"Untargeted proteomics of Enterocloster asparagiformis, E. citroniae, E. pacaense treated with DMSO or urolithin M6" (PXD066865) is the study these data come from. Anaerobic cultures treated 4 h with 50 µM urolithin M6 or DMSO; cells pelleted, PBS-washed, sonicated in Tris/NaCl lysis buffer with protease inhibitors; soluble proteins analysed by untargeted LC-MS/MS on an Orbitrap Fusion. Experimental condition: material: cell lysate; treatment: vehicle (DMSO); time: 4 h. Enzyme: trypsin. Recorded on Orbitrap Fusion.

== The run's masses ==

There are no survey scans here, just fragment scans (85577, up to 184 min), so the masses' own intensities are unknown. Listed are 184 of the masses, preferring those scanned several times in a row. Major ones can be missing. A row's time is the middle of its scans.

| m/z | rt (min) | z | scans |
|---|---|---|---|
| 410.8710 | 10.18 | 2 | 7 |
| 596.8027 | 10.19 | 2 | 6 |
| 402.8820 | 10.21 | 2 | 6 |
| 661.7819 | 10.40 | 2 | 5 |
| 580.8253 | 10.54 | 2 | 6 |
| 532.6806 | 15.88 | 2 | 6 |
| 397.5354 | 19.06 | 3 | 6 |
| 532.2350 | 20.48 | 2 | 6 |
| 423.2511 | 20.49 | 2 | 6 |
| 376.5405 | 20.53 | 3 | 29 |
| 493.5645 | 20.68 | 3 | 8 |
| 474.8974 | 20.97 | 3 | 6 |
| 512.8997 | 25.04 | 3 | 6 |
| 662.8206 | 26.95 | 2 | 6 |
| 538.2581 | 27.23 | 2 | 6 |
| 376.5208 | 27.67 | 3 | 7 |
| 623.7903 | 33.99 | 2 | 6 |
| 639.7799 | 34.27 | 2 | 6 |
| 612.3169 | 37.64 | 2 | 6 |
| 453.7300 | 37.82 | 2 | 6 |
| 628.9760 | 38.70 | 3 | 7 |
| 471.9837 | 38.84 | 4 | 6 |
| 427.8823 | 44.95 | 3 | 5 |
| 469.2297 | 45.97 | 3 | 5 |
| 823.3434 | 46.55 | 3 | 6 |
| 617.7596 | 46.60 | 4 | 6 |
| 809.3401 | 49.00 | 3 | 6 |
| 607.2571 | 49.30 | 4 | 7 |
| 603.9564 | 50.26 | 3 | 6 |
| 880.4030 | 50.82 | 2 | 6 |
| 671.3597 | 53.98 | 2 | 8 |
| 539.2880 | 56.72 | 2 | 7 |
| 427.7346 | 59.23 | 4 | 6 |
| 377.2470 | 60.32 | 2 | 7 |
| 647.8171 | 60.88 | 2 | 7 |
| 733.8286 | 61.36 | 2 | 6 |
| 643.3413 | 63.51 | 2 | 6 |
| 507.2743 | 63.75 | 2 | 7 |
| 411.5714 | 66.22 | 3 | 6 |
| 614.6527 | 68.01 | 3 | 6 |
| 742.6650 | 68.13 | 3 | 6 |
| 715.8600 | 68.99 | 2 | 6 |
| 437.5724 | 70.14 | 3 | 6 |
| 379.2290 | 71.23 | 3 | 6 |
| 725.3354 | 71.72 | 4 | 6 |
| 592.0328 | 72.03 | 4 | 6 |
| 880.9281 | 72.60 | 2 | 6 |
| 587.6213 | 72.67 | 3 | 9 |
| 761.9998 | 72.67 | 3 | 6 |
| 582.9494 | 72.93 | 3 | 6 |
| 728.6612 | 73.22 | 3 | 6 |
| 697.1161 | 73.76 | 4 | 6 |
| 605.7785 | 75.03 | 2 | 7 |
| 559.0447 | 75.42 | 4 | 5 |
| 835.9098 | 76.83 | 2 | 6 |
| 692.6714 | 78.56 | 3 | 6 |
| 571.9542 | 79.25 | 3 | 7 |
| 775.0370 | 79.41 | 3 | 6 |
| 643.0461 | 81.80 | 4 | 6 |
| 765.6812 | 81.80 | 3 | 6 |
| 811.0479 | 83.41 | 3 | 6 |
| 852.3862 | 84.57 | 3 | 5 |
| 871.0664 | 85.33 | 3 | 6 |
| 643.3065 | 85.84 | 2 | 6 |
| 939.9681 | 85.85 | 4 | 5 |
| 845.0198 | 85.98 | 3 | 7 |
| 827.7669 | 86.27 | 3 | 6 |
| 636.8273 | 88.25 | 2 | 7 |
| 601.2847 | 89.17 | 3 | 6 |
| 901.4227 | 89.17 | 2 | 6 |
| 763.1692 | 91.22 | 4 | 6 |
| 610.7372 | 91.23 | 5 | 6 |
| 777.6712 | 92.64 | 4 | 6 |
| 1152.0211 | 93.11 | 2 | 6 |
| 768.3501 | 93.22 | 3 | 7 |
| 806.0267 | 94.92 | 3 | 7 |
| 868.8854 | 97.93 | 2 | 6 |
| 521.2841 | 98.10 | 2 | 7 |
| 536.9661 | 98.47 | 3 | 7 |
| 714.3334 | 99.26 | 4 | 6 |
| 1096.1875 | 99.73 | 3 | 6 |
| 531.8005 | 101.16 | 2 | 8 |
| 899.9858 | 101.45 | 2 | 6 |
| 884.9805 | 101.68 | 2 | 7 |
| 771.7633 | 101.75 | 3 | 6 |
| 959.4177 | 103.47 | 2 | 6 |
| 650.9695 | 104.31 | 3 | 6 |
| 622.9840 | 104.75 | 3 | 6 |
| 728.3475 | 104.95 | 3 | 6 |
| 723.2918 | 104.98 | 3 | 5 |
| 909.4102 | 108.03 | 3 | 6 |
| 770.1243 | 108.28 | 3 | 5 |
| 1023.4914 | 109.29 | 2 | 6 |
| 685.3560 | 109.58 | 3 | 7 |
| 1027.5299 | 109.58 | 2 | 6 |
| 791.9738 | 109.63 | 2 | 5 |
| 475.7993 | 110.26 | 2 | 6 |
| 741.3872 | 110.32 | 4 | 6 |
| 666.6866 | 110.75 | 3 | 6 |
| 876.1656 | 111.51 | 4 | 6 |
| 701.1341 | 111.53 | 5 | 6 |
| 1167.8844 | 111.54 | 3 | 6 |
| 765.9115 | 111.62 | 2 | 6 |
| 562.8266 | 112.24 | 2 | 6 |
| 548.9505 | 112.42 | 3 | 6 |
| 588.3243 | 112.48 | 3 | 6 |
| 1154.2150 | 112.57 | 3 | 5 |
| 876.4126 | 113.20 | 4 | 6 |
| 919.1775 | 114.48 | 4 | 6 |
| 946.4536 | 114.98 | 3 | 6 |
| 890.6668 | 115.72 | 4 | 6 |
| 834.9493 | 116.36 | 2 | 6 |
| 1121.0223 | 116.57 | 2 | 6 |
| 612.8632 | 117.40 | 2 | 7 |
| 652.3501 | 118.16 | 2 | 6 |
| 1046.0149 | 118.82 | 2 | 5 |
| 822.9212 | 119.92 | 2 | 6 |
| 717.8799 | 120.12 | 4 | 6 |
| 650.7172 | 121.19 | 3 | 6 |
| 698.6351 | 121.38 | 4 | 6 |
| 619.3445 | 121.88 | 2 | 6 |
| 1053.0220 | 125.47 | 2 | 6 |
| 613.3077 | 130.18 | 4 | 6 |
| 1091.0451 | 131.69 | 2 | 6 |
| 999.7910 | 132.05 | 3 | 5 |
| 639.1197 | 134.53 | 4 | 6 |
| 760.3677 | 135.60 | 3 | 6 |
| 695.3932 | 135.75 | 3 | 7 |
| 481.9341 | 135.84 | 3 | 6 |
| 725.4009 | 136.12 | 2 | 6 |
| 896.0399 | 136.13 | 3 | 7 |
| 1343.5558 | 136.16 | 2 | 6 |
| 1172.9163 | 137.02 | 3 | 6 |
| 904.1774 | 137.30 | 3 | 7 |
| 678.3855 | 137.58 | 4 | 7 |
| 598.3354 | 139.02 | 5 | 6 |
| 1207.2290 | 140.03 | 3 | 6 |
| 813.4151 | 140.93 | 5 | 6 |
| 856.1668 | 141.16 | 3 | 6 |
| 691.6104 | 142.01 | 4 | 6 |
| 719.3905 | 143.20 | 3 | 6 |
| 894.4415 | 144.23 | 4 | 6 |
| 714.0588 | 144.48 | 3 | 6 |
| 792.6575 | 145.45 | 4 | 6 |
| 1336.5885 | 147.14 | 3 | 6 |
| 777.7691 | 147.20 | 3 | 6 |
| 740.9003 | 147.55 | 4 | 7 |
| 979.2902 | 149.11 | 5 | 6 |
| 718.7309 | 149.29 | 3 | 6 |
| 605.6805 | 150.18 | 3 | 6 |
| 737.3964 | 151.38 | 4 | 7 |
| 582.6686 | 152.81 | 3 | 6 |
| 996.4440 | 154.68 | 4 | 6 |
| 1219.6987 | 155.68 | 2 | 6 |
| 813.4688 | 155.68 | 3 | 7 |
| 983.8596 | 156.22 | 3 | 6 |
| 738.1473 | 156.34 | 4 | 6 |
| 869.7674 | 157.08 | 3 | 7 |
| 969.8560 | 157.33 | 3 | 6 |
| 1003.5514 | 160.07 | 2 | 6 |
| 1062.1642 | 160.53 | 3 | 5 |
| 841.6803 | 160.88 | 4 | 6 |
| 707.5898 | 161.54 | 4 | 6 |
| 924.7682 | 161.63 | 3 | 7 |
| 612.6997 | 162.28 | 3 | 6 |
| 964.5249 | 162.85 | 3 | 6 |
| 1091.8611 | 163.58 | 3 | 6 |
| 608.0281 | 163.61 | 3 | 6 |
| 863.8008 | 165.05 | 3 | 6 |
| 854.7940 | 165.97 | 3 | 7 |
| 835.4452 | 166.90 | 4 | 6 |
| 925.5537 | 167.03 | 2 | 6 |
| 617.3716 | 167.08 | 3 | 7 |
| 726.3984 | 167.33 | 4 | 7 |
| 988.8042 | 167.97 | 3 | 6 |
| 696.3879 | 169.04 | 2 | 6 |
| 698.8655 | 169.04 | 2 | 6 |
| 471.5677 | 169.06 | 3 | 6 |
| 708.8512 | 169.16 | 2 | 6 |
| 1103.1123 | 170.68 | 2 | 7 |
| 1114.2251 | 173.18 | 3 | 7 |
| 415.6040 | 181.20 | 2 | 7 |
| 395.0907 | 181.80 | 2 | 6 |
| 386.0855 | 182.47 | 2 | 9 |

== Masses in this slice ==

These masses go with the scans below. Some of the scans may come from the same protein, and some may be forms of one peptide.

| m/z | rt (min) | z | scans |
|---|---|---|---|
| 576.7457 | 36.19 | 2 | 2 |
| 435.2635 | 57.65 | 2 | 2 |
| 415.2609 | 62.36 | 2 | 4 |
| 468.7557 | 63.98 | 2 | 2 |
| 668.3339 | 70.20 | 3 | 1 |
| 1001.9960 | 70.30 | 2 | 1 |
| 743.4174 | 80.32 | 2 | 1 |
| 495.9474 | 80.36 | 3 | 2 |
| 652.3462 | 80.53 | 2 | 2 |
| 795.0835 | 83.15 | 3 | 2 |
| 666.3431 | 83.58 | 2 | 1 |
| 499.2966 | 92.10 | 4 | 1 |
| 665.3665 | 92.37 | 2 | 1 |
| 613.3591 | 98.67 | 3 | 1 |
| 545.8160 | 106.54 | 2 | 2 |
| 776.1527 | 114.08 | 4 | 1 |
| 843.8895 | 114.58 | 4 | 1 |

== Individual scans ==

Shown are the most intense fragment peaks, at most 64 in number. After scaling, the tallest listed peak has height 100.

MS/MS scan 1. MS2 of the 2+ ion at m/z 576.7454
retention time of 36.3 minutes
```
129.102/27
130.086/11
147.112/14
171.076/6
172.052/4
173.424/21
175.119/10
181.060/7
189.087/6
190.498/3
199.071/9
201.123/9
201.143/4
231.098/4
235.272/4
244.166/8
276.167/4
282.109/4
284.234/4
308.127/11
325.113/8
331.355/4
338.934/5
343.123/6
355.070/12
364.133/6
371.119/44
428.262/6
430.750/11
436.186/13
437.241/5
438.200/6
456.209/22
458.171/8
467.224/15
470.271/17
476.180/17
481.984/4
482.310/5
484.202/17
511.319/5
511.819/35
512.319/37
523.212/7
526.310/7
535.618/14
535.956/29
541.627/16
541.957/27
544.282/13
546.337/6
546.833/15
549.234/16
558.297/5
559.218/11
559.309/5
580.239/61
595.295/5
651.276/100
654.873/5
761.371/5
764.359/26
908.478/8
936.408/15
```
Suggested sequence: ESGDIAGSGAC[+58.0055]K
Confidence: fairly confident
Protein: Phosphate propanoyltransferase (CLOSTASPAR_02636, C0D055, [Clostridium] asparagiforme)
Assignments:
* 129.102 = y1-H2O
* 130.086 = y1-NH3
* 147.112 = y1
* 189.087 = a2
* 199.071 = b2-H2O
* 282.109 = y6-NH3^2+
* 308.127 = y2
* 371.119 = b4-H2O
* 436.186 = y4
* 484.202 = b5-H2O
* 523.212 = y5
* 580.239 = y6
* 651.276 = y7
* 764.359 = y8
* 936.408 = y10

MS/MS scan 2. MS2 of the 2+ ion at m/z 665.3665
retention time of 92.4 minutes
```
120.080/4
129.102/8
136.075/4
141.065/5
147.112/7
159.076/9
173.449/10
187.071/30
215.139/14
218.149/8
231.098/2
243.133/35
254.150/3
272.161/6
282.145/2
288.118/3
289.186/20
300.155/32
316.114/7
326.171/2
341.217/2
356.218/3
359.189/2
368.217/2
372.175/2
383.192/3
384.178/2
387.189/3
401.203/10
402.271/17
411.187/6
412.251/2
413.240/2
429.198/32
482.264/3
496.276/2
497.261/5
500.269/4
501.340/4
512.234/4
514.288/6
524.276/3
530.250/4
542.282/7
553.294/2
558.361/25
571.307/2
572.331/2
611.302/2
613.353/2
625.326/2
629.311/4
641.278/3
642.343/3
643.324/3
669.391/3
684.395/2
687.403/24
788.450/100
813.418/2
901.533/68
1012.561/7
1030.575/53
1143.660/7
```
Suggested sequence: GEIEITEGVIAAK
Confidence: confident
Protein: Phosphate propanoyltransferase (CLOSTASPAR_02636, C0D055, [Clostridium] asparagiforme)
Assignments:
* 129.102 = y1-H2O
* 147.112 = y1
* 159.076 = a2
* 187.071 = b2
* 215.139 = internal IT
* 218.149 = y2
* 231.098 = internal TE
* 243.133 = internal EI
* 272.161 = a3
* 282.145 = b3-H2O
* 288.118 = internal TEG
* 289.186 = y3
* 300.155 = b3
* 341.217 = internal GVIA
* 356.218 = internal IEI
* 372.175 = internal EIE
* 387.189 = internal TEGV
* 401.203 = a4
* 402.271 = y4
* 411.187 = b4-H2O
* 429.198 = b4
* 501.340 = y5
* 514.288 = a5
* 524.276 = b5-H2O
* 542.282 = b5
* 558.361 = y6
* 572.331 = y11^2+
* 643.324 = b6
* 669.391 = y7-H2O
* 687.403 = y7
* 788.450 = y8
* 901.533 = y9
* 1012.561 = y10-H2O
* 1030.575 = y10
* 1143.660 = y11

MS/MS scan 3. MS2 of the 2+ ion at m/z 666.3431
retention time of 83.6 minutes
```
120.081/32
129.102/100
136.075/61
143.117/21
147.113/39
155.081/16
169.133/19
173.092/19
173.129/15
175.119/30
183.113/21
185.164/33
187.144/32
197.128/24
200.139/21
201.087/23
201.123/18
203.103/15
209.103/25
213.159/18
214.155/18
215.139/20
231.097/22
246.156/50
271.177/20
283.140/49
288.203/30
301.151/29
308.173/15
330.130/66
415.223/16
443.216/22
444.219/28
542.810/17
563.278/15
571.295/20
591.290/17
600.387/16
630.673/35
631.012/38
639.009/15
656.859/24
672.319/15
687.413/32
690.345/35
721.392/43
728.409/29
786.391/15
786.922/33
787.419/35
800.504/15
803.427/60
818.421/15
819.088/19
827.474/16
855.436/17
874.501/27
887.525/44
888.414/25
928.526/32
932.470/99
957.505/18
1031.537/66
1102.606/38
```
Suggested sequence: ATQVELS(+27.99)LTDAR
Confidence: leaning
Could also be: ATQVELSLT(+27.99)DAR, doubtful
Protein: Phosphate propanoyltransferase (CLOSTASPAR_02636, C0D055, [Clostridium] asparagiforme)
Assignments (first sequence):
* 155.081 = b2-H2O
* 173.092 = b2
* 175.119 = y1
* 246.156 = y2
* 283.140 = b3-H2O
* 301.151 = b3
* 444.219 = y4-H2O
* 571.295 = y10-H2O^2+
* 690.345 = y6
* 786.391 = y7-NH3
* 803.427 = y7
* 932.470 = y8
* 1031.537 = y9

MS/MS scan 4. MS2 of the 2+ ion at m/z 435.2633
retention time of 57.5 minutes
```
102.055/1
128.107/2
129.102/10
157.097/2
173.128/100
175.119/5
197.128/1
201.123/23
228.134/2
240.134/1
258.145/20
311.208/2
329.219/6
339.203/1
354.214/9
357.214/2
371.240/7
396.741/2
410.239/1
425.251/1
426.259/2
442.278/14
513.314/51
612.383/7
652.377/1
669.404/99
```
Suggested sequence: SIGVAAPVR
Confidence: confident
Protein: Phosphate propanoyltransferase (CLOSTASPAR_02636, C0D055, [Clostridium] asparagiforme)
Assignments:
* 129.102 = internal GV-CO
* 157.097 = internal GV
* 173.128 = a2
* 175.119 = y1
* 197.128 = internal PV
* 201.123 = b2
* 228.134 = internal GVA
* 240.134 = b3-H2O
* 258.145 = b3
* 329.219 = a4
* 339.203 = b4-H2O
* 354.214 = y3-NH3
* 357.214 = b4
* 371.240 = y3
* 410.239 = b5-H2O
* 425.251 = y4-NH3
* 426.259 = prec-H2O^2+
* 442.278 = y4
* 513.314 = y5
* 612.383 = y6
* 652.377 = y7-NH3
* 669.404 = y7

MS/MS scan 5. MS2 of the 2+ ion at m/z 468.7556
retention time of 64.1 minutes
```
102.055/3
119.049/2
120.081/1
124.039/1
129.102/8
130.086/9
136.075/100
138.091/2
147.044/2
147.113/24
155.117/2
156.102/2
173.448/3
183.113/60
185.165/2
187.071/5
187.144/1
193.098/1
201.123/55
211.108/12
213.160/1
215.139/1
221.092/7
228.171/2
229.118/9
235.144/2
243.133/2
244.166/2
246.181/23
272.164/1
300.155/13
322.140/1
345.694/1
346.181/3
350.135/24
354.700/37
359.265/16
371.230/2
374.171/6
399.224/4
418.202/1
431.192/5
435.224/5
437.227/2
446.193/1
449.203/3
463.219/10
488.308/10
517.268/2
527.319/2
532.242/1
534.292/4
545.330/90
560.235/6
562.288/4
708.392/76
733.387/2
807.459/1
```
Suggested sequence: EVYGEIVK
Confidence: confident
Protein: Phosphate propanoyltransferase (CLOSTASPAR_02636, C0D055, [Clostridium] asparagiforme)
Assignments:
* 102.055 = a1
* 129.102 = y1-H2O
* 130.086 = y1-NH3
* 136.075 = imm. Y
* 147.113 = y1
* 185.165 = internal IV-CO
* 187.071 = internal GE
* 193.098 = internal YG-CO
* 201.123 = a2
* 211.108 = b2-H2O
* 213.160 = internal IV
* 215.139 = internal EI-CO
* 221.092 = internal YG
* 228.171 = y2-H2O
* 229.118 = b2
* 243.133 = internal EI
* 246.181 = y2
* 300.155 = internal GEI
* 345.694 = y6-H2O^2+
* 350.135 = internal YGE
* 354.700 = y6^2+
* 359.265 = y3
* 374.171 = b3-H2O
* 399.224 = internal GEIV
* 431.192 = b4-H2O
* 449.203 = b4
* 463.219 = internal YGEI
* 488.308 = y4
* 527.319 = y5-H2O
* 545.330 = y5
* 560.235 = b5-H2O
* 708.392 = y6
* 807.459 = y7

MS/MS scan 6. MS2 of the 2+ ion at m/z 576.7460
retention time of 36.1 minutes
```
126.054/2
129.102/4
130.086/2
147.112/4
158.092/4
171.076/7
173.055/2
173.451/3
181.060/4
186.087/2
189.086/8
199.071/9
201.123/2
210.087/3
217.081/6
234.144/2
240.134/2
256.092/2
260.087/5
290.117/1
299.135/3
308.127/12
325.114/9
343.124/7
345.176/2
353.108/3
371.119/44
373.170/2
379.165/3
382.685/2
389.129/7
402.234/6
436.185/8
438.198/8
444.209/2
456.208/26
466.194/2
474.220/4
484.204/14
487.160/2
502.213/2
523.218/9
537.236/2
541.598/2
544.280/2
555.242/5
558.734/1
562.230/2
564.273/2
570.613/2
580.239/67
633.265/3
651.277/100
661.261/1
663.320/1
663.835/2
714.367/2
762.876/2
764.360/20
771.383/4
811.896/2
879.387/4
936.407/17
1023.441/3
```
The same precursor as scan 1 and at about the same time. Recurring here: scan 1's y1, y2, y4, y5, y6, y7, y8 and y10.
Suggested sequence: ESGDIAGSGAC[+58.0055]K
Confidence: fairly confident
Protein: Phosphate propanoyltransferase (CLOSTASPAR_02636, C0D055, [Clostridium] asparagiforme)
Assignments:
* 129.102 = y1-H2O
* 130.086 = y1-NH3
* 147.112 = y1
* 173.055 = internal GD
* 189.086 = a2
* 199.071 = b2-H2O
* 217.081 = b2
* 256.092 = b3-H2O
* 260.087 = internal SGD
* 290.117 = y2-H2O
* 308.127 = y2
* 371.119 = b4-H2O
* 373.170 = internal SGDI
* 379.165 = y3
* 382.685 = y8^2+
* 389.129 = b4
* 436.185 = y4
* 474.220 = a5
* 484.204 = b5-H2O
* 502.213 = b5
* 523.218 = y5
* 555.242 = b6-H2O
* 562.230 = y6-H2O
* 580.239 = y6
* 633.265 = y7-H2O
* 651.277 = y7
* 764.360 = y8
* 879.387 = y9
* 936.407 = y10
* 1023.441 = y11

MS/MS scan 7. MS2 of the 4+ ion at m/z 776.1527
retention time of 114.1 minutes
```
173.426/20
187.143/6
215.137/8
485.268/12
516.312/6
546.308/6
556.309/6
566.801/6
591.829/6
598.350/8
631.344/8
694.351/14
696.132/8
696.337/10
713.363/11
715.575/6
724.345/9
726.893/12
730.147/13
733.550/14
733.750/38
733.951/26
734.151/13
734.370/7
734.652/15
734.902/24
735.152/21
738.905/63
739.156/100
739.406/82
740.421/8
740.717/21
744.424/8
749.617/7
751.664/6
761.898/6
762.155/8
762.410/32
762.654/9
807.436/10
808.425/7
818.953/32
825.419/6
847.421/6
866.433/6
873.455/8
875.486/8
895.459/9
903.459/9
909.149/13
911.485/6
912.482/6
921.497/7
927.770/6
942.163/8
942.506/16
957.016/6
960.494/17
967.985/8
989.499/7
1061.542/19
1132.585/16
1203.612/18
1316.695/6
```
Suggested sequence: unidentified

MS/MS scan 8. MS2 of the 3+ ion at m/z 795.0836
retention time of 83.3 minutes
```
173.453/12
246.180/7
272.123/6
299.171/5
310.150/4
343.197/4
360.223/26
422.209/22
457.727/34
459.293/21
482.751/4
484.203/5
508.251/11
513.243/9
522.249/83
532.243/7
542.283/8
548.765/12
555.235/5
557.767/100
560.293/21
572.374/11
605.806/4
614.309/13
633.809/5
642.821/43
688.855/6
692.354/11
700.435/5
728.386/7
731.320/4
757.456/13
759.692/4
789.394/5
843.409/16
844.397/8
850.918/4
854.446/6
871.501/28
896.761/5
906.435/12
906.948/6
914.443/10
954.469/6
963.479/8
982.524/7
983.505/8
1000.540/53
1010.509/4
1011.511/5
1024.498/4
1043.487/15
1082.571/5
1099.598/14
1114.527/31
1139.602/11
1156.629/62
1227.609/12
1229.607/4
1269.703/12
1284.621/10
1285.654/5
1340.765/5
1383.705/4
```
Suggested sequence: HIHATPADAEALGVENGQIVNVK
Confidence: confident
Protein: Phosphate propanoyltransferase (CLOSTASPAR_02636, C0D055, [Clostridium] asparagiforme)
Assignments:
* 246.180 = y2
* 272.123 = internal AEA
* 299.171 = internal GQI
* 310.150 = internal HAT
* 343.197 = y3-NH3
* 360.223 = y3
* 422.209 = b8^2+
* 457.727 = b9^2+
* 459.293 = y4
* 484.203 = internal PADAE
* 513.243 = b10-H2O^2+
* 522.249 = b10^2+
* 542.283 = b5-H2O
* 548.765 = b11-H2O^2+
* 557.767 = b11^2+
* 560.293 = b5
* 572.374 = y5
* 614.309 = b12^2+
* 633.809 = b13-H2O^2+
* 642.821 = b13^2+
* 692.354 = b14^2+
* 700.435 = y6
* 728.386 = b7
* 757.456 = y7
* 843.409 = b8
* 871.501 = y8
* 906.435 = b18^2+
* 914.443 = b9
* 954.469 = b19-NH3^2+
* 982.524 = y9-H2O
* 983.505 = y9-NH3
* 1000.540 = y9
* 1043.487 = b10
* 1082.571 = y10-NH3
* 1099.598 = y10
* 1114.527 = b11
* 1139.602 = y11-NH3
* 1156.629 = y11
* 1227.609 = b12
* 1269.703 = y12
* 1284.621 = b13
* 1340.765 = y13
* 1383.705 = b14

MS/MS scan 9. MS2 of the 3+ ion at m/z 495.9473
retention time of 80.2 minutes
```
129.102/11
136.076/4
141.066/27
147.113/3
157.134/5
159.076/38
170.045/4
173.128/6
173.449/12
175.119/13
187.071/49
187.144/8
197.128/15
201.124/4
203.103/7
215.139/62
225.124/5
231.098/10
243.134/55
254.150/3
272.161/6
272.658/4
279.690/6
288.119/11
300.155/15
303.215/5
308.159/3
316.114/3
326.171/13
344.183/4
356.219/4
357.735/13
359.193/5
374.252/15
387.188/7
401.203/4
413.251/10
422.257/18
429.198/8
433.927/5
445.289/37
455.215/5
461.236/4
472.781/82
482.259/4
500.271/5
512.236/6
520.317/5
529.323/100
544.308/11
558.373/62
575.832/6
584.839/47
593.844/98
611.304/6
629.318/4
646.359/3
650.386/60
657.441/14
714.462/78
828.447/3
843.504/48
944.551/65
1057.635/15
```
Against scan 2, the neutral mass is about 156.10 Da heavier. Recurring here: that scan's b2, b3 and b4. Moved by the same mass: that scan's y1 to 303.215 (y2 here), y2 to 374.252 (y3 here), y3 to 445.289 (y4 here), y4 to 558.373 (y5 here), y5 to 657.441 (y6 here).
Suggested sequence: GEIEITEGVIAAKR
Confidence: confident
Protein: Phosphate propanoyltransferase (CLOSTASPAR_02636, C0D055, [Clostridium] asparagiforme)
Assignments:
* 159.076 = a2
* 175.119 = y1
* 187.071 = b2
* 187.144 = internal IT-CO
* 197.128 = internal IT-H2O
* 203.103 = internal TE-CO
* 215.139 = internal IT
* 225.124 = internal EI-H2O
* 231.098 = internal TE
* 243.134 = internal EI
* 272.161 = a3
* 279.690 = y5^2+
* 288.119 = internal TEG
* 300.155 = b3
* 303.215 = y2
* 326.171 = internal EIT-H2O
* 344.183 = internal EIT
* 356.219 = internal IEI
* 357.735 = y7^2+
* 374.252 = y3
* 387.188 = internal TEGV
* 401.203 = a4
* 413.251 = y8-H2O^2+
* 422.257 = y8^2+
* 429.198 = b4
* 433.927 = y12^3+
* 445.289 = y4
* 472.781 = y9^2+
* 520.317 = y10-H2O^2+
* 529.323 = y10^2+
* 558.373 = y5
* 584.839 = y11-H2O^2+
* 593.844 = y11^2+
* 650.386 = y12^2+
* 657.441 = y6
* 714.462 = y7
* 843.504 = y8
* 944.551 = y9
* 1057.635 = y10

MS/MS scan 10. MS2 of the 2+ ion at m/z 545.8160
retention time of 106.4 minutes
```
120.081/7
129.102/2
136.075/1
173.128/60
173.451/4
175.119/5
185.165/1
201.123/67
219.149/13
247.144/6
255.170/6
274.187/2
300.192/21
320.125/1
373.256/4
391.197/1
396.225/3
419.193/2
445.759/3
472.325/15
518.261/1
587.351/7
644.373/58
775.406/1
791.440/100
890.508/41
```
Suggested sequence: SLVFGDVVVR
Confidence: confident
Protein: Phosphate propanoyltransferase (CLOSTASPAR_02636, C0D055, [Clostridium] asparagiforme)
Assignments:
* 120.081 = imm. F
* 173.128 = a2
* 175.119 = y1
* 201.123 = b2
* 219.149 = internal VF-CO
* 247.144 = internal VF
* 274.187 = y2
* 300.192 = b3
* 320.125 = internal FGD
* 373.256 = y3
* 396.225 = y7^2+
* 419.193 = internal VFGD
* 445.759 = y8^2+
* 472.325 = y4
* 587.351 = y5
* 644.373 = y6
* 791.440 = y7
* 890.508 = y8

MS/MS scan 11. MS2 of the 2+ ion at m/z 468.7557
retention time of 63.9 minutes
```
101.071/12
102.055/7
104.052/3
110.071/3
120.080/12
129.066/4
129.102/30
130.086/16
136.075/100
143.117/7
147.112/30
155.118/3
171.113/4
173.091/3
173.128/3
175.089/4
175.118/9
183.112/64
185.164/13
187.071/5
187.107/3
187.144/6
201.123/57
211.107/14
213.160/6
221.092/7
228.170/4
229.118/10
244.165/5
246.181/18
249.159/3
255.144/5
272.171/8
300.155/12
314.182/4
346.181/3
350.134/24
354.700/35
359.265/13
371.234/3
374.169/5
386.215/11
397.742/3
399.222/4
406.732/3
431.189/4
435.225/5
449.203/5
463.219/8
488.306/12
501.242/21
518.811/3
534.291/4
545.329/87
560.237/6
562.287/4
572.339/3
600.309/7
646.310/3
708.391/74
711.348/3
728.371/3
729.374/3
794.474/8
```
The same precursor as scan 5 and at about the same time. Shared peaks include scan 5's b4, y1, y2, y3, y4, y5, y6 and y6^2+.
Suggested sequence: EVYGEIVK
Confidence: confident
Protein: Phosphate propanoyltransferase (CLOSTASPAR_02636, C0D055, [Clostridium] asparagiforme)
Assignments:
* 102.055 = a1
* 129.102 = y1-H2O
* 130.086 = y1-NH3
* 136.075 = imm. Y
* 147.112 = y1
* 185.164 = internal IV-CO
* 187.071 = internal GE
* 201.123 = a2
* 211.107 = b2-H2O
* 213.160 = internal IV
* 221.092 = internal YG
* 228.170 = y2-H2O
* 229.118 = b2
* 246.181 = y2
* 300.155 = internal GEI
* 350.134 = internal YGE
* 354.700 = y6^2+
* 359.265 = y3
* 374.169 = b3-H2O
* 399.222 = internal GEIV
* 431.189 = b4-H2O
* 449.203 = b4
* 463.219 = internal YGEI
* 488.306 = y4
* 545.329 = y5
* 560.237 = b5-H2O
* 708.391 = y6

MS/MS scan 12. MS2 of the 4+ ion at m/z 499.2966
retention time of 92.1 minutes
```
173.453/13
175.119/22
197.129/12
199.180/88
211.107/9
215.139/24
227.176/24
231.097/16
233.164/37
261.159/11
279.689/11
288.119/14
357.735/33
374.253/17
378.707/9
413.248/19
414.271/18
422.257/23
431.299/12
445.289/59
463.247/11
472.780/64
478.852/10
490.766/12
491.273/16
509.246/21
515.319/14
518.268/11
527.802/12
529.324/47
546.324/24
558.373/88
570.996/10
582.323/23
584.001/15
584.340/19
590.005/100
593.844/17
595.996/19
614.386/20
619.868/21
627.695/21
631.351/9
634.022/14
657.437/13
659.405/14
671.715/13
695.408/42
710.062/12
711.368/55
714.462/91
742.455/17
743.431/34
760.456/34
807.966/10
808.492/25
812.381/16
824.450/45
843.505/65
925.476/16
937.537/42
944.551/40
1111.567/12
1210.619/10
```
Against scan 9, this peptide measures about 508.34 Da heavier. The peaks in common include that scan's y7, y7^2+, y8, y8^2+, y9, y9^2+, y10^2+ and y11^2+. Shifted by that mass: that scan's b2 to 695.408 (b7 here), b3 to 808.492 (b8 here), b4 to 937.537 (b9 here).
Suggested sequence: IIGPKGEIEITEGVIAAKR
Confidence: confident
Protein: Phosphate propanoyltransferase (CLOSTASPAR_02636, C0D055, [Clostridium] asparagiforme)
Assignments:
* 175.119 = y1
* 197.129 = internal IT-H2O
* 199.180 = a2
* 215.139 = internal IT
* 227.176 = b2
* 231.097 = internal TE
* 279.689 = y5^2+
* 288.119 = internal TEG
* 357.735 = y7^2+
* 374.253 = y3
* 413.248 = y8-H2O^2+
* 422.257 = y8^2+
* 445.289 = y4
* 472.780 = y9^2+
* 529.324 = y10^2+
* 558.373 = y5
* 570.996 = y16^3+
* 590.005 = y17^3+
* 593.844 = y11^2+
* 627.695 = y18^3+
* 657.437 = y6
* 695.408 = b7
* 714.462 = y7
* 808.492 = b8
* 843.505 = y8
* 937.537 = b9
* 944.551 = y9

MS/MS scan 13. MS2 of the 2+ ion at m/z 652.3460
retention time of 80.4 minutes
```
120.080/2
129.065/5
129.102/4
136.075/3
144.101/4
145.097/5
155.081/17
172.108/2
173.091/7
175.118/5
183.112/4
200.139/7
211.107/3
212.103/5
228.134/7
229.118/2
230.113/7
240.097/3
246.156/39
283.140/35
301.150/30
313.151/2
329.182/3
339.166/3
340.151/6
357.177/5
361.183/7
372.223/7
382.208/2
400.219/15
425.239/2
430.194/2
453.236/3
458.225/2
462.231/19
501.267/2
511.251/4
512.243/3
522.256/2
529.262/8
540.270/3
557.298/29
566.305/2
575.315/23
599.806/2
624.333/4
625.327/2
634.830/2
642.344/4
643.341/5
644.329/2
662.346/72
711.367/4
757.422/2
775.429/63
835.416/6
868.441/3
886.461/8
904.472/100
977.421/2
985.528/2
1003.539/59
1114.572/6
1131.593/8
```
Suggested sequence: ATQVELSLTDAR
Confidence: confident
Protein: Phosphate propanoyltransferase (CLOSTASPAR_02636, C0D055, [Clostridium] asparagiforme)
Assignments:
* 145.097 = a2
* 155.081 = b2-H2O
* 173.091 = b2
* 175.118 = y1
* 200.139 = internal QV-CO
* 211.107 = internal VE-H2O
* 212.103 = internal TQ-H2O
* 228.134 = internal QV
* 229.118 = internal VE
* 230.113 = internal TQ
* 246.156 = y2
* 283.140 = b3-H2O
* 301.150 = b3
* 329.182 = internal TQV
* 339.166 = internal QVE-H2O
* 357.177 = internal QVE
* 361.183 = y3
* 372.223 = a4
* 382.208 = b4-H2O
* 400.219 = b4
* 458.225 = internal TQVE
* 462.231 = y4
* 501.267 = a5
* 511.251 = b5-H2O
* 529.262 = b5
* 557.298 = y5-H2O
* 566.305 = y10^2+
* 575.315 = y5
* 624.333 = b6-H2O
* 642.344 = b6
* 643.341 = prec-H2O^2+
* 644.329 = y6-H2O
* 662.346 = y6
* 711.367 = b7-H2O
* 757.422 = y7-H2O
* 775.429 = y7
* 886.461 = y8-H2O
* 904.472 = y8
* 985.528 = y9-H2O
* 1003.539 = y9
* 1114.572 = y10-NH3
* 1131.593 = y10

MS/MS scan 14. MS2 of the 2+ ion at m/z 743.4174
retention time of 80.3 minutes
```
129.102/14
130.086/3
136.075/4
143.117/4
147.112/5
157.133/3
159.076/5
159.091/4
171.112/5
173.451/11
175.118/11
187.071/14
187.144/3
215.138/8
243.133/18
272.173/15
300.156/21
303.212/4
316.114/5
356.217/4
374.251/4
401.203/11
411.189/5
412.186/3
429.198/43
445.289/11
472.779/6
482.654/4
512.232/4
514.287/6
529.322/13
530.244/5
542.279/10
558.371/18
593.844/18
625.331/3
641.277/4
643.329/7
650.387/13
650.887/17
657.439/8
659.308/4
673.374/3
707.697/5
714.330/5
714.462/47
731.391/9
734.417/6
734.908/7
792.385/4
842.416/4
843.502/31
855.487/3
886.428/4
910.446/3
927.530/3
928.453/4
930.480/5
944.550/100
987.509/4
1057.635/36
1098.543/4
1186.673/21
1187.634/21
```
Same neutral mass as scan 9, at another charge and at about the same time. Recurring here: scan 9's y7, y8, y9, y9^2+, y10, y10^2+, y11^2+ and y12^2+.
Suggested sequence: GEIEITEGVIAAKR
Confidence: confident
Protein: Phosphate propanoyltransferase (CLOSTASPAR_02636, C0D055, [Clostridium] asparagiforme)
Assignments:
* 159.076 = a2
* 175.118 = y1
* 187.071 = b2
* 187.144 = internal IT-CO
* 215.138 = internal IT
* 243.133 = internal EI
* 300.156 = b3
* 303.212 = y2
* 356.217 = internal IEI
* 374.251 = y3
* 401.203 = a4
* 411.189 = b4-H2O
* 429.198 = b4
* 445.289 = y4
* 472.779 = y9^2+
* 514.287 = a5
* 529.322 = y10^2+
* 542.279 = b5
* 558.371 = y5
* 593.844 = y11^2+
* 643.329 = b6
* 650.387 = y12^2+
* 650.887 = y12^2+ isotope
* 657.439 = y6
* 714.462 = y7
* 734.417 = prec-H2O^2+
* 734.908 = prec-NH3^2+
* 843.502 = y8
* 910.446 = b9-H2O
* 927.530 = y9-NH3
* 928.453 = b9
* 944.550 = y9
* 1057.635 = y10
* 1186.673 = y11

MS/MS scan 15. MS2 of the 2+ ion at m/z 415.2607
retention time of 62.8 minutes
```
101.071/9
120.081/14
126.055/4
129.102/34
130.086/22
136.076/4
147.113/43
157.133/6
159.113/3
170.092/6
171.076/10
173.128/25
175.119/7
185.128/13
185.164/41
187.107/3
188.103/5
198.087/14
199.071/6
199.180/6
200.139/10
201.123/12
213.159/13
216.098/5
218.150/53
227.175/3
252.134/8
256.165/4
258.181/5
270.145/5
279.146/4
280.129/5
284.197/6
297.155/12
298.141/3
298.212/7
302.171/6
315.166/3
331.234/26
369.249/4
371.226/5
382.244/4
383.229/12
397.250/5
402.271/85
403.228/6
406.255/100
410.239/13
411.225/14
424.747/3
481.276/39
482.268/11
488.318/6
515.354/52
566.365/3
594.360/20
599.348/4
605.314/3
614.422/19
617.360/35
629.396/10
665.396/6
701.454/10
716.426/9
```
Suggested sequence: QSVIALAK
Confidence: confident
Protein: AbrB/MazE/SpoVT family DNA-binding domain-containing protein (ABID13_003664, A0A3E2V949, Enterocloster citroniae)
Assignments:
* 101.071 = a1
* 129.102 = y1-H2O
* 130.086 = y1-NH3
* 147.113 = y1
* 157.133 = internal IA-CO
* 159.113 = internal SV-CO
* 185.128 = internal IA
* 185.164 = internal VI-CO
* 187.107 = internal SV
* 188.103 = a2
* 198.087 = b2-H2O
* 199.071 = b2-NH3
* 200.139 = y2-H2O
* 201.123 = y2-NH3
* 213.159 = internal VI
* 216.098 = b2
* 218.150 = y2
* 256.165 = internal ALA
* 258.181 = y5^2+
* 284.197 = internal VIA
* 297.155 = b3-H2O
* 298.141 = b3-NH3
* 298.212 = internal IAL
* 315.166 = b3
* 331.234 = y3
* 369.249 = internal IALA
* 371.226 = internal SVIA
* 402.271 = y4
* 406.255 = prec-H2O^2+
* 410.239 = b4-H2O
* 411.225 = b4-NH3
* 481.276 = b5-H2O
* 515.354 = y5
* 594.360 = b6-H2O
* 614.422 = y6
* 665.396 = b7-H2O
* 701.454 = y7

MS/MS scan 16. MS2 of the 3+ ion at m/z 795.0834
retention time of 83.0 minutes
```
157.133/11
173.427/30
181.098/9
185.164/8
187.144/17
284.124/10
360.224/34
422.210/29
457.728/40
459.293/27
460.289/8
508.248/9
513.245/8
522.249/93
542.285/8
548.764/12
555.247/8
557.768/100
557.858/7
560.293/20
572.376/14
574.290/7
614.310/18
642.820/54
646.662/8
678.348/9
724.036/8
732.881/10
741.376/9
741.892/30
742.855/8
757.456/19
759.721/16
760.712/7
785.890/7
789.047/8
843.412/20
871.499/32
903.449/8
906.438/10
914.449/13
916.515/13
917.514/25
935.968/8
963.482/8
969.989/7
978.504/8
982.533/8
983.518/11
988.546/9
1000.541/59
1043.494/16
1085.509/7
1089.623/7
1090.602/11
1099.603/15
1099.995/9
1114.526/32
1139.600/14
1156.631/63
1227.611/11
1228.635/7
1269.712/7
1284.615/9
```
The same precursor as scan 8 and at about the same time. Recurring here: scan 8's y4, y5, y7, y8, y9, y10, y11 and y12.
Suggested sequence: HIHATPADAEALGVENGQIVNVK
Confidence: confident
Protein: Phosphate propanoyltransferase (CLOSTASPAR_02636, C0D055, [Clostridium] asparagiforme)
Assignments:
* 284.124 = internal PAD
* 360.224 = y3
* 422.210 = b8^2+
* 457.728 = b9^2+
* 459.293 = y4
* 513.245 = b10-H2O^2+
* 522.249 = b10^2+
* 542.285 = b5-H2O
* 548.764 = b11-H2O^2+
* 557.768 = b11^2+
* 560.293 = b5
* 572.376 = y5
* 614.310 = b12^2+
* 642.820 = b13^2+
* 757.456 = y7
* 843.412 = b8
* 871.499 = y8
* 906.438 = b18^2+
* 914.449 = b9
* 982.533 = y9-H2O
* 983.518 = y9-NH3
* 1000.541 = y9
* 1043.494 = b10
* 1099.603 = y10
* 1114.526 = b11
* 1139.600 = y11-NH3
* 1156.631 = y11
* 1227.611 = b12
* 1269.712 = y12

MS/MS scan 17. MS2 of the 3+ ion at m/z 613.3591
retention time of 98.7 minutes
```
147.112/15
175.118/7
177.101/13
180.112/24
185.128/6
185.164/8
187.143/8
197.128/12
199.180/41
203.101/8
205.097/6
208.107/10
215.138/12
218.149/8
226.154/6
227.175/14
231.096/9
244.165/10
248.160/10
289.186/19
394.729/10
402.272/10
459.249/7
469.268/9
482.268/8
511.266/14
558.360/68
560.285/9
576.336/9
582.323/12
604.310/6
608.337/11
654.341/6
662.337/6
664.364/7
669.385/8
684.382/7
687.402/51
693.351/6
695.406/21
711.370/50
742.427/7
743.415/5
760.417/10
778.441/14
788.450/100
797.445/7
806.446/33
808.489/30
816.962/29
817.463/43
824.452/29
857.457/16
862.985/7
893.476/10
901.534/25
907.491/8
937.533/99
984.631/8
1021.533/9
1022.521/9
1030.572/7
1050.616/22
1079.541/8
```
Relative to scan 12, the neutral mass is about 156.10 Da lighter. Recurring here: scan 12's b2, b7, b8 and b9. Moved by the same mass: that scan's y3 to 218.149 (y2 here), y4 to 289.186 (y3 here), y5 to 402.272 (y4 here), y7 to 558.360 (y6 here), y8 to 687.402 (y7 here).
Suggested sequence: IIGPKGEIEITEGVIAAK
Confidence: confident
Protein: Phosphate propanoyltransferase (CLOSTASPAR_02636, C0D055, [Clostridium] asparagiforme)
Assignments:
* 147.112 = y1
* 185.128 = internal IA
* 187.143 = internal IT-CO
* 197.128 = internal IT-H2O
* 199.180 = a2
* 203.101 = internal TE-CO
* 215.138 = internal IT
* 218.149 = y2
* 226.154 = internal PK
* 227.175 = b2
* 231.096 = internal TE
* 289.186 = y3
* 394.729 = y8^2+
* 402.272 = y4
* 469.268 = b9^2+
* 558.360 = y6
* 576.336 = b11^2+
* 654.341 = internal PKGEIE
* 669.385 = y7-H2O
* 687.402 = y7
* 695.406 = b7
* 788.450 = y8
* 797.445 = y16-H2O^2+
* 806.446 = y16^2+
* 808.489 = b8
* 862.985 = y17^2+
* 901.534 = y9
* 937.533 = b9
* 1030.572 = y10
* 1050.616 = b10

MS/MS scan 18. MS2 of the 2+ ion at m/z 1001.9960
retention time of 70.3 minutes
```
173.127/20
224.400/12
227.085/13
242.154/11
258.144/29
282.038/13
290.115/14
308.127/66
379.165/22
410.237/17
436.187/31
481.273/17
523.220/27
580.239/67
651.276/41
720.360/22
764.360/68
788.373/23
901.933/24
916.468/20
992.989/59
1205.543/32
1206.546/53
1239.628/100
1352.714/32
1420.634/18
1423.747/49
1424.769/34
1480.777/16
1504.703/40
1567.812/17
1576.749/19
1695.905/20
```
Relative to scan 6, the neutral mass is about 850.50 Da heavier. Shared peaks include that scan's y2, y3, y4, y5, y6, y7 and y8. Shifted by that mass: that scan's b4 to 1239.628 (b13 here), b5 to 1352.714 (b14 here).
Suggested sequence: SIGVAAPVRESGDIAGSGAC[+58.0055]K
Confidence: fairly confident
Protein: Phosphate propanoyltransferase (CLOSTASPAR_02636, C0D055, [Clostridium] asparagiforme)
Assignments:
* 173.127 = a2
* 258.144 = b3
* 290.115 = y2-H2O
* 308.127 = y2
* 379.165 = y3
* 410.237 = b5-H2O
* 436.187 = y4
* 481.273 = b6-H2O
* 523.220 = y5
* 580.239 = y6
* 651.276 = y7
* 764.360 = y8
* 788.373 = y16^2+
* 901.933 = y19^2+
* 992.989 = prec-H2O^2+
* 1239.628 = b13
* 1352.714 = b14
* 1423.747 = b15
* 1480.777 = b16
* 1504.703 = y15
* 1567.812 = b17

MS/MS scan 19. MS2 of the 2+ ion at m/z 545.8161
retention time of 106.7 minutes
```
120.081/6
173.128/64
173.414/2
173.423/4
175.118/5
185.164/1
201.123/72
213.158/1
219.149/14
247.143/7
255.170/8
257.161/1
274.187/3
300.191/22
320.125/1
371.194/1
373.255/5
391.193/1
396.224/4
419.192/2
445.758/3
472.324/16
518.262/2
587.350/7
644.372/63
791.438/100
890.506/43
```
The same precursor as scan 10 and at about the same time. The peaks in common include scan 10's y3, y4, y5, y6, y7, y7^2+, y8 and y8^2+.
Suggested sequence: SLVFGDVVVR
Confidence: confident
Protein: Phosphate propanoyltransferase (CLOSTASPAR_02636, C0D055, [Clostridium] asparagiforme)
Assignments:
* 120.081 = imm. F
* 173.128 = a2
* 175.118 = y1
* 185.164 = internal LV-CO
* 201.123 = b2
* 213.158 = internal LV
* 219.149 = internal VF-CO
* 247.143 = internal VF
* 257.161 = y2-NH3
* 274.187 = y2
* 300.191 = b3
* 320.125 = internal FGD
* 371.194 = internal GDVV
* 373.255 = y3
* 396.224 = y7^2+
* 419.192 = internal VFGD
* 445.758 = y8^2+
* 472.324 = y4
* 587.350 = y5
* 644.372 = y6
* 791.438 = y7
* 890.506 = y8

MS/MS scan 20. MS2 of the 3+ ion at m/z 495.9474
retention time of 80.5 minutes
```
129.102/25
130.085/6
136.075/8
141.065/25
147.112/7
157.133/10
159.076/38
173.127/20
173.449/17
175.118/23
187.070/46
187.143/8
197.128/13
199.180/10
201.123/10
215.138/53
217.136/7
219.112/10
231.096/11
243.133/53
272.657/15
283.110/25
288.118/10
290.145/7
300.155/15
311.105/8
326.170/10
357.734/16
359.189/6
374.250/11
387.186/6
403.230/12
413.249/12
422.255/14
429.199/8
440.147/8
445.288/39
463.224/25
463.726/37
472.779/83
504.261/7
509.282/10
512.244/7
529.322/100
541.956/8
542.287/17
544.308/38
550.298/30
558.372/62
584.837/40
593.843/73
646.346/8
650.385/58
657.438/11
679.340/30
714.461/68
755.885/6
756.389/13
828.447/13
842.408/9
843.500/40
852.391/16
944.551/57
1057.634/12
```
Same neutral mass as scan 14, at another charge and at about the same time. Shared peaks include that scan's y7, y8, y9, y9^2+, y10, y10^2+, y11^2+ and y12^2+.
Suggested sequence: GEIEITEGVIAAKR
Confidence: confident
Protein: Phosphate propanoyltransferase (CLOSTASPAR_02636, C0D055, [Clostridium] asparagiforme)
Assignments:
* 159.076 = a2
* 175.118 = y1
* 187.070 = b2
* 187.143 = internal IT-CO
* 197.128 = internal IT-H2O
* 215.138 = internal IT
* 231.096 = internal TE
* 243.133 = internal EI
* 288.118 = internal TEG
* 300.155 = b3
* 357.734 = y7^2+
* 374.250 = y3
* 387.186 = internal TEGV
* 413.249 = y8-H2O^2+
* 422.255 = y8^2+
* 429.199 = b4
* 445.288 = y4
* 472.779 = y9^2+
* 529.322 = y10^2+
* 558.372 = y5
* 584.837 = y11-H2O^2+
* 593.843 = y11^2+
* 650.385 = y12^2+
* 657.438 = y6
* 714.461 = y7
* 843.500 = y8
* 944.551 = y9
* 1057.634 = y10
Likely co-fragmented peptide: M(+15.99)YEFLDR/2 at m/z 495.22, with y2 290.145, b2 311.105, y3 403.230, b3 440.147, y4 550.298, y5 679.340, y6 842.408

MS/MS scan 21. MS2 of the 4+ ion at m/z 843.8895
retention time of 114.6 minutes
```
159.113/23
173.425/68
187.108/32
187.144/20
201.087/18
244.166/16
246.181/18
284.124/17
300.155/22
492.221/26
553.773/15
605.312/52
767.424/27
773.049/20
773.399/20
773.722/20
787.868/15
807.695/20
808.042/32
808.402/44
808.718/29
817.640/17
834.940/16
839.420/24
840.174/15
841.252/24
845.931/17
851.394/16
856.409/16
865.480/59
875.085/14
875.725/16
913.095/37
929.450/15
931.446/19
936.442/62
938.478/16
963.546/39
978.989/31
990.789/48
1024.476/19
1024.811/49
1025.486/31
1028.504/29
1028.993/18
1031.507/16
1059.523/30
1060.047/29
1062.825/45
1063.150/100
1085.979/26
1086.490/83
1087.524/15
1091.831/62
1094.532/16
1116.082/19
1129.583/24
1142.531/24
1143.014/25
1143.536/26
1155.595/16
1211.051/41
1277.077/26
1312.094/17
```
Suggested sequence: VSDTYALAMHIDTDESNAAGC[+58.0055]GREVYGEIVK
Confidence: leaning
Protein: Phosphate propanoyltransferase (CLOSTASPAR_02636, C0D055, [Clostridium] asparagiforme), if the peptide is right
Assignments:
* 159.113 = a2
* 187.108 = b2
* 246.181 = y2
* 284.124 = b3-H2O
* 300.155 = internal GEI
* 807.695 = y22^3+
* 851.394 = y23^3+
* 936.442 = y26^3+
* 990.789 = y27^3+
* 1024.476 = y28^3+
* 1024.811 = y28^3+ isotope
* 1062.825 = y29^3+
* 1063.150 = y29^3+ isotope
* 1085.979 = y20^2+
* 1091.831 = y30^3+
* 1142.531 = y21^2+
* 1211.051 = y22^2+
* 1312.094 = y24^2+

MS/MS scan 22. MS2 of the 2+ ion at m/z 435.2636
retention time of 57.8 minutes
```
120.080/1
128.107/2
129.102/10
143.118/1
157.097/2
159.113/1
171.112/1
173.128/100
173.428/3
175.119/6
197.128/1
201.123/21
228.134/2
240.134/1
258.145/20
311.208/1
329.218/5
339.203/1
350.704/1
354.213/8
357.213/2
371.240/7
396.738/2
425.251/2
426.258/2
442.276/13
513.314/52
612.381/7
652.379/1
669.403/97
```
The same precursor as scan 4 and at about the same time. Shared peaks include scan 4's b3, b4, y1, y3, y4, y5, y6 and y7.
Suggested sequence: SIGVAAPVR
Confidence: confident
Protein: Phosphate propanoyltransferase (CLOSTASPAR_02636, C0D055, [Clostridium] asparagiforme)
Assignments:
* 129.102 = internal GV-CO
* 143.118 = internal IG-CO
* 157.097 = internal GV
* 171.112 = internal IG
* 173.128 = a2
* 175.119 = y1
* 197.128 = internal PV
* 201.123 = b2
* 228.134 = internal GVA
* 240.134 = b3-H2O
* 258.145 = b3
* 329.218 = a4
* 339.203 = b4-H2O
* 354.213 = y3-NH3
* 357.213 = b4
* 371.240 = y3
* 425.251 = y4-NH3
* 426.258 = prec-H2O^2+
* 442.276 = y4
* 513.314 = y5
* 612.381 = y6
* 652.379 = y7-NH3
* 669.403 = y7

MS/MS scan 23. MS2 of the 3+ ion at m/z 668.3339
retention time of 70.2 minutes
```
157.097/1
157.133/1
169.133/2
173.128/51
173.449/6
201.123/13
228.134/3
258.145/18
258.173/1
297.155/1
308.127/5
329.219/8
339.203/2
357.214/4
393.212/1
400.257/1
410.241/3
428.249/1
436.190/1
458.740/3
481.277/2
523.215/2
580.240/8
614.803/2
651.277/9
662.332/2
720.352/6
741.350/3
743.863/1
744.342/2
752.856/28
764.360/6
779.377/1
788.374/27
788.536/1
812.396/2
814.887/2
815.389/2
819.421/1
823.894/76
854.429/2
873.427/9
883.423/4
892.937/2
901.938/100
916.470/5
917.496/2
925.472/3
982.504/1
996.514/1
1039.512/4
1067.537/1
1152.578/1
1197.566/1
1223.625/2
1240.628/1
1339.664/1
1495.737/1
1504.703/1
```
Same neutral mass as scan 18, in a different charge state and at about the same time. Recurring here: that scan's y4, y5, y6, y7, y8, y15, y16^2+ and y19^2+.
Suggested sequence: SIGVAAPVRESGDIAGSGAC[+58.0055]K
Confidence: fairly confident
Protein: Phosphate propanoyltransferase (CLOSTASPAR_02636, C0D055, [Clostridium] asparagiforme)
Assignments:
* 157.097 = internal GV
* 173.128 = a2
* 201.123 = b2
* 228.134 = internal GVA
* 258.145 = b3
* 308.127 = y2
* 329.219 = a4
* 339.203 = b4-H2O
* 357.214 = b4
* 400.257 = a5
* 410.241 = b5-H2O
* 428.249 = b5
* 436.190 = y4
* 481.277 = b6-H2O
* 523.215 = y5
* 580.240 = y6
* 651.277 = y7
* 662.332 = prec-H2O^3+
* 744.342 = y15-NH3^2+
* 752.856 = y15^2+
* 764.360 = y8
* 779.377 = y16-H2O^2+
* 788.374 = y16^2+
* 814.887 = y17-H2O^2+
* 815.389 = y17-H2O^2+ isotope
* 823.894 = y17^2+
* 873.427 = y18^2+
* 892.937 = y19-H2O^2+
* 901.938 = y19^2+
* 1504.703 = y15

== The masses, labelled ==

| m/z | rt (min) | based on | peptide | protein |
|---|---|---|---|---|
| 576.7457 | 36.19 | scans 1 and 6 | ESGDIAGSGAC[+58.0055]K | Phosphate propanoyltransferase (C0D055) |
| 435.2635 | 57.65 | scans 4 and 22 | SIGVAAPVR | Phosphate propanoyltransferase (C0D055) |
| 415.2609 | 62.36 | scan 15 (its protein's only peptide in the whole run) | QSVIALAK | AbrB/MazE/SpoVT family DNA-binding domain-containing protein (A0A3E2V949) (rests on one peptide) |
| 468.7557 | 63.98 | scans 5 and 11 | EVYGEIVK | Phosphate propanoyltransferase (C0D055) |
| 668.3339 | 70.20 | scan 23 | SIGVAAPVRESGDIAGSGAC[+58.0055]K | Phosphate propanoyltransferase (C0D055) |
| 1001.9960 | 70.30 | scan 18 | SIGVAAPVRESGDIAGSGAC[+58.0055]K | Phosphate propanoyltransferase (C0D055) |
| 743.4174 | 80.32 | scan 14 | GEIEITEGVIAAKR | Phosphate propanoyltransferase (C0D055) |
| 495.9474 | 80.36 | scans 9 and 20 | GEIEITEGVIAAKR | Phosphate propanoyltransferase (C0D055) |
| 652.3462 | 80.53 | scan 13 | ATQVELSLTDAR | Phosphate propanoyltransferase (C0D055) |
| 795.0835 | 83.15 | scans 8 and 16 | HIHATPADAEALGVENGQIVNVK | Phosphate propanoyltransferase (C0D055) |
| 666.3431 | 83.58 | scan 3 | ATQVELS(+27.99)LTDAR (site uncertain) | Phosphate propanoyltransferase (C0D055) |
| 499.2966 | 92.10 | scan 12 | IIGPKGEIEITEGVIAAKR | Phosphate propanoyltransferase (C0D055) |
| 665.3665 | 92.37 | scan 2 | GEIEITEGVIAAK | Phosphate propanoyltransferase (C0D055) |
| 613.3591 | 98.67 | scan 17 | IIGPKGEIEITEGVIAAK | Phosphate propanoyltransferase (C0D055) |
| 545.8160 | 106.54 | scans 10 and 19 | SLVFGDVVVR | Phosphate propanoyltransferase (C0D055) |
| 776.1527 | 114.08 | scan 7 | not assigned | - |
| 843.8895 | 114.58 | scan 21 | VSDTYALAMHIDTDESNAAGC[+58.0055]GREVYGEIVK (uncertain) | Phosphate propanoyltransferase (C0D055), if the peptide is right |

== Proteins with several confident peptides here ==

- Scans 1, 2, 3, 4, 5, 6, 8, 9, 10, 11, 12, 13, 14, 16, 17, 18, 19, 20, 22 and 23: 11 peptides of Phosphate propanoyltransferase (CLOSTASPAR_02636, C0D055, [Clostridium] asparagiforme). These scans cover residues 68-142, 149-158 and 182-189 of its 189 residues. Scan 21 may belong here too.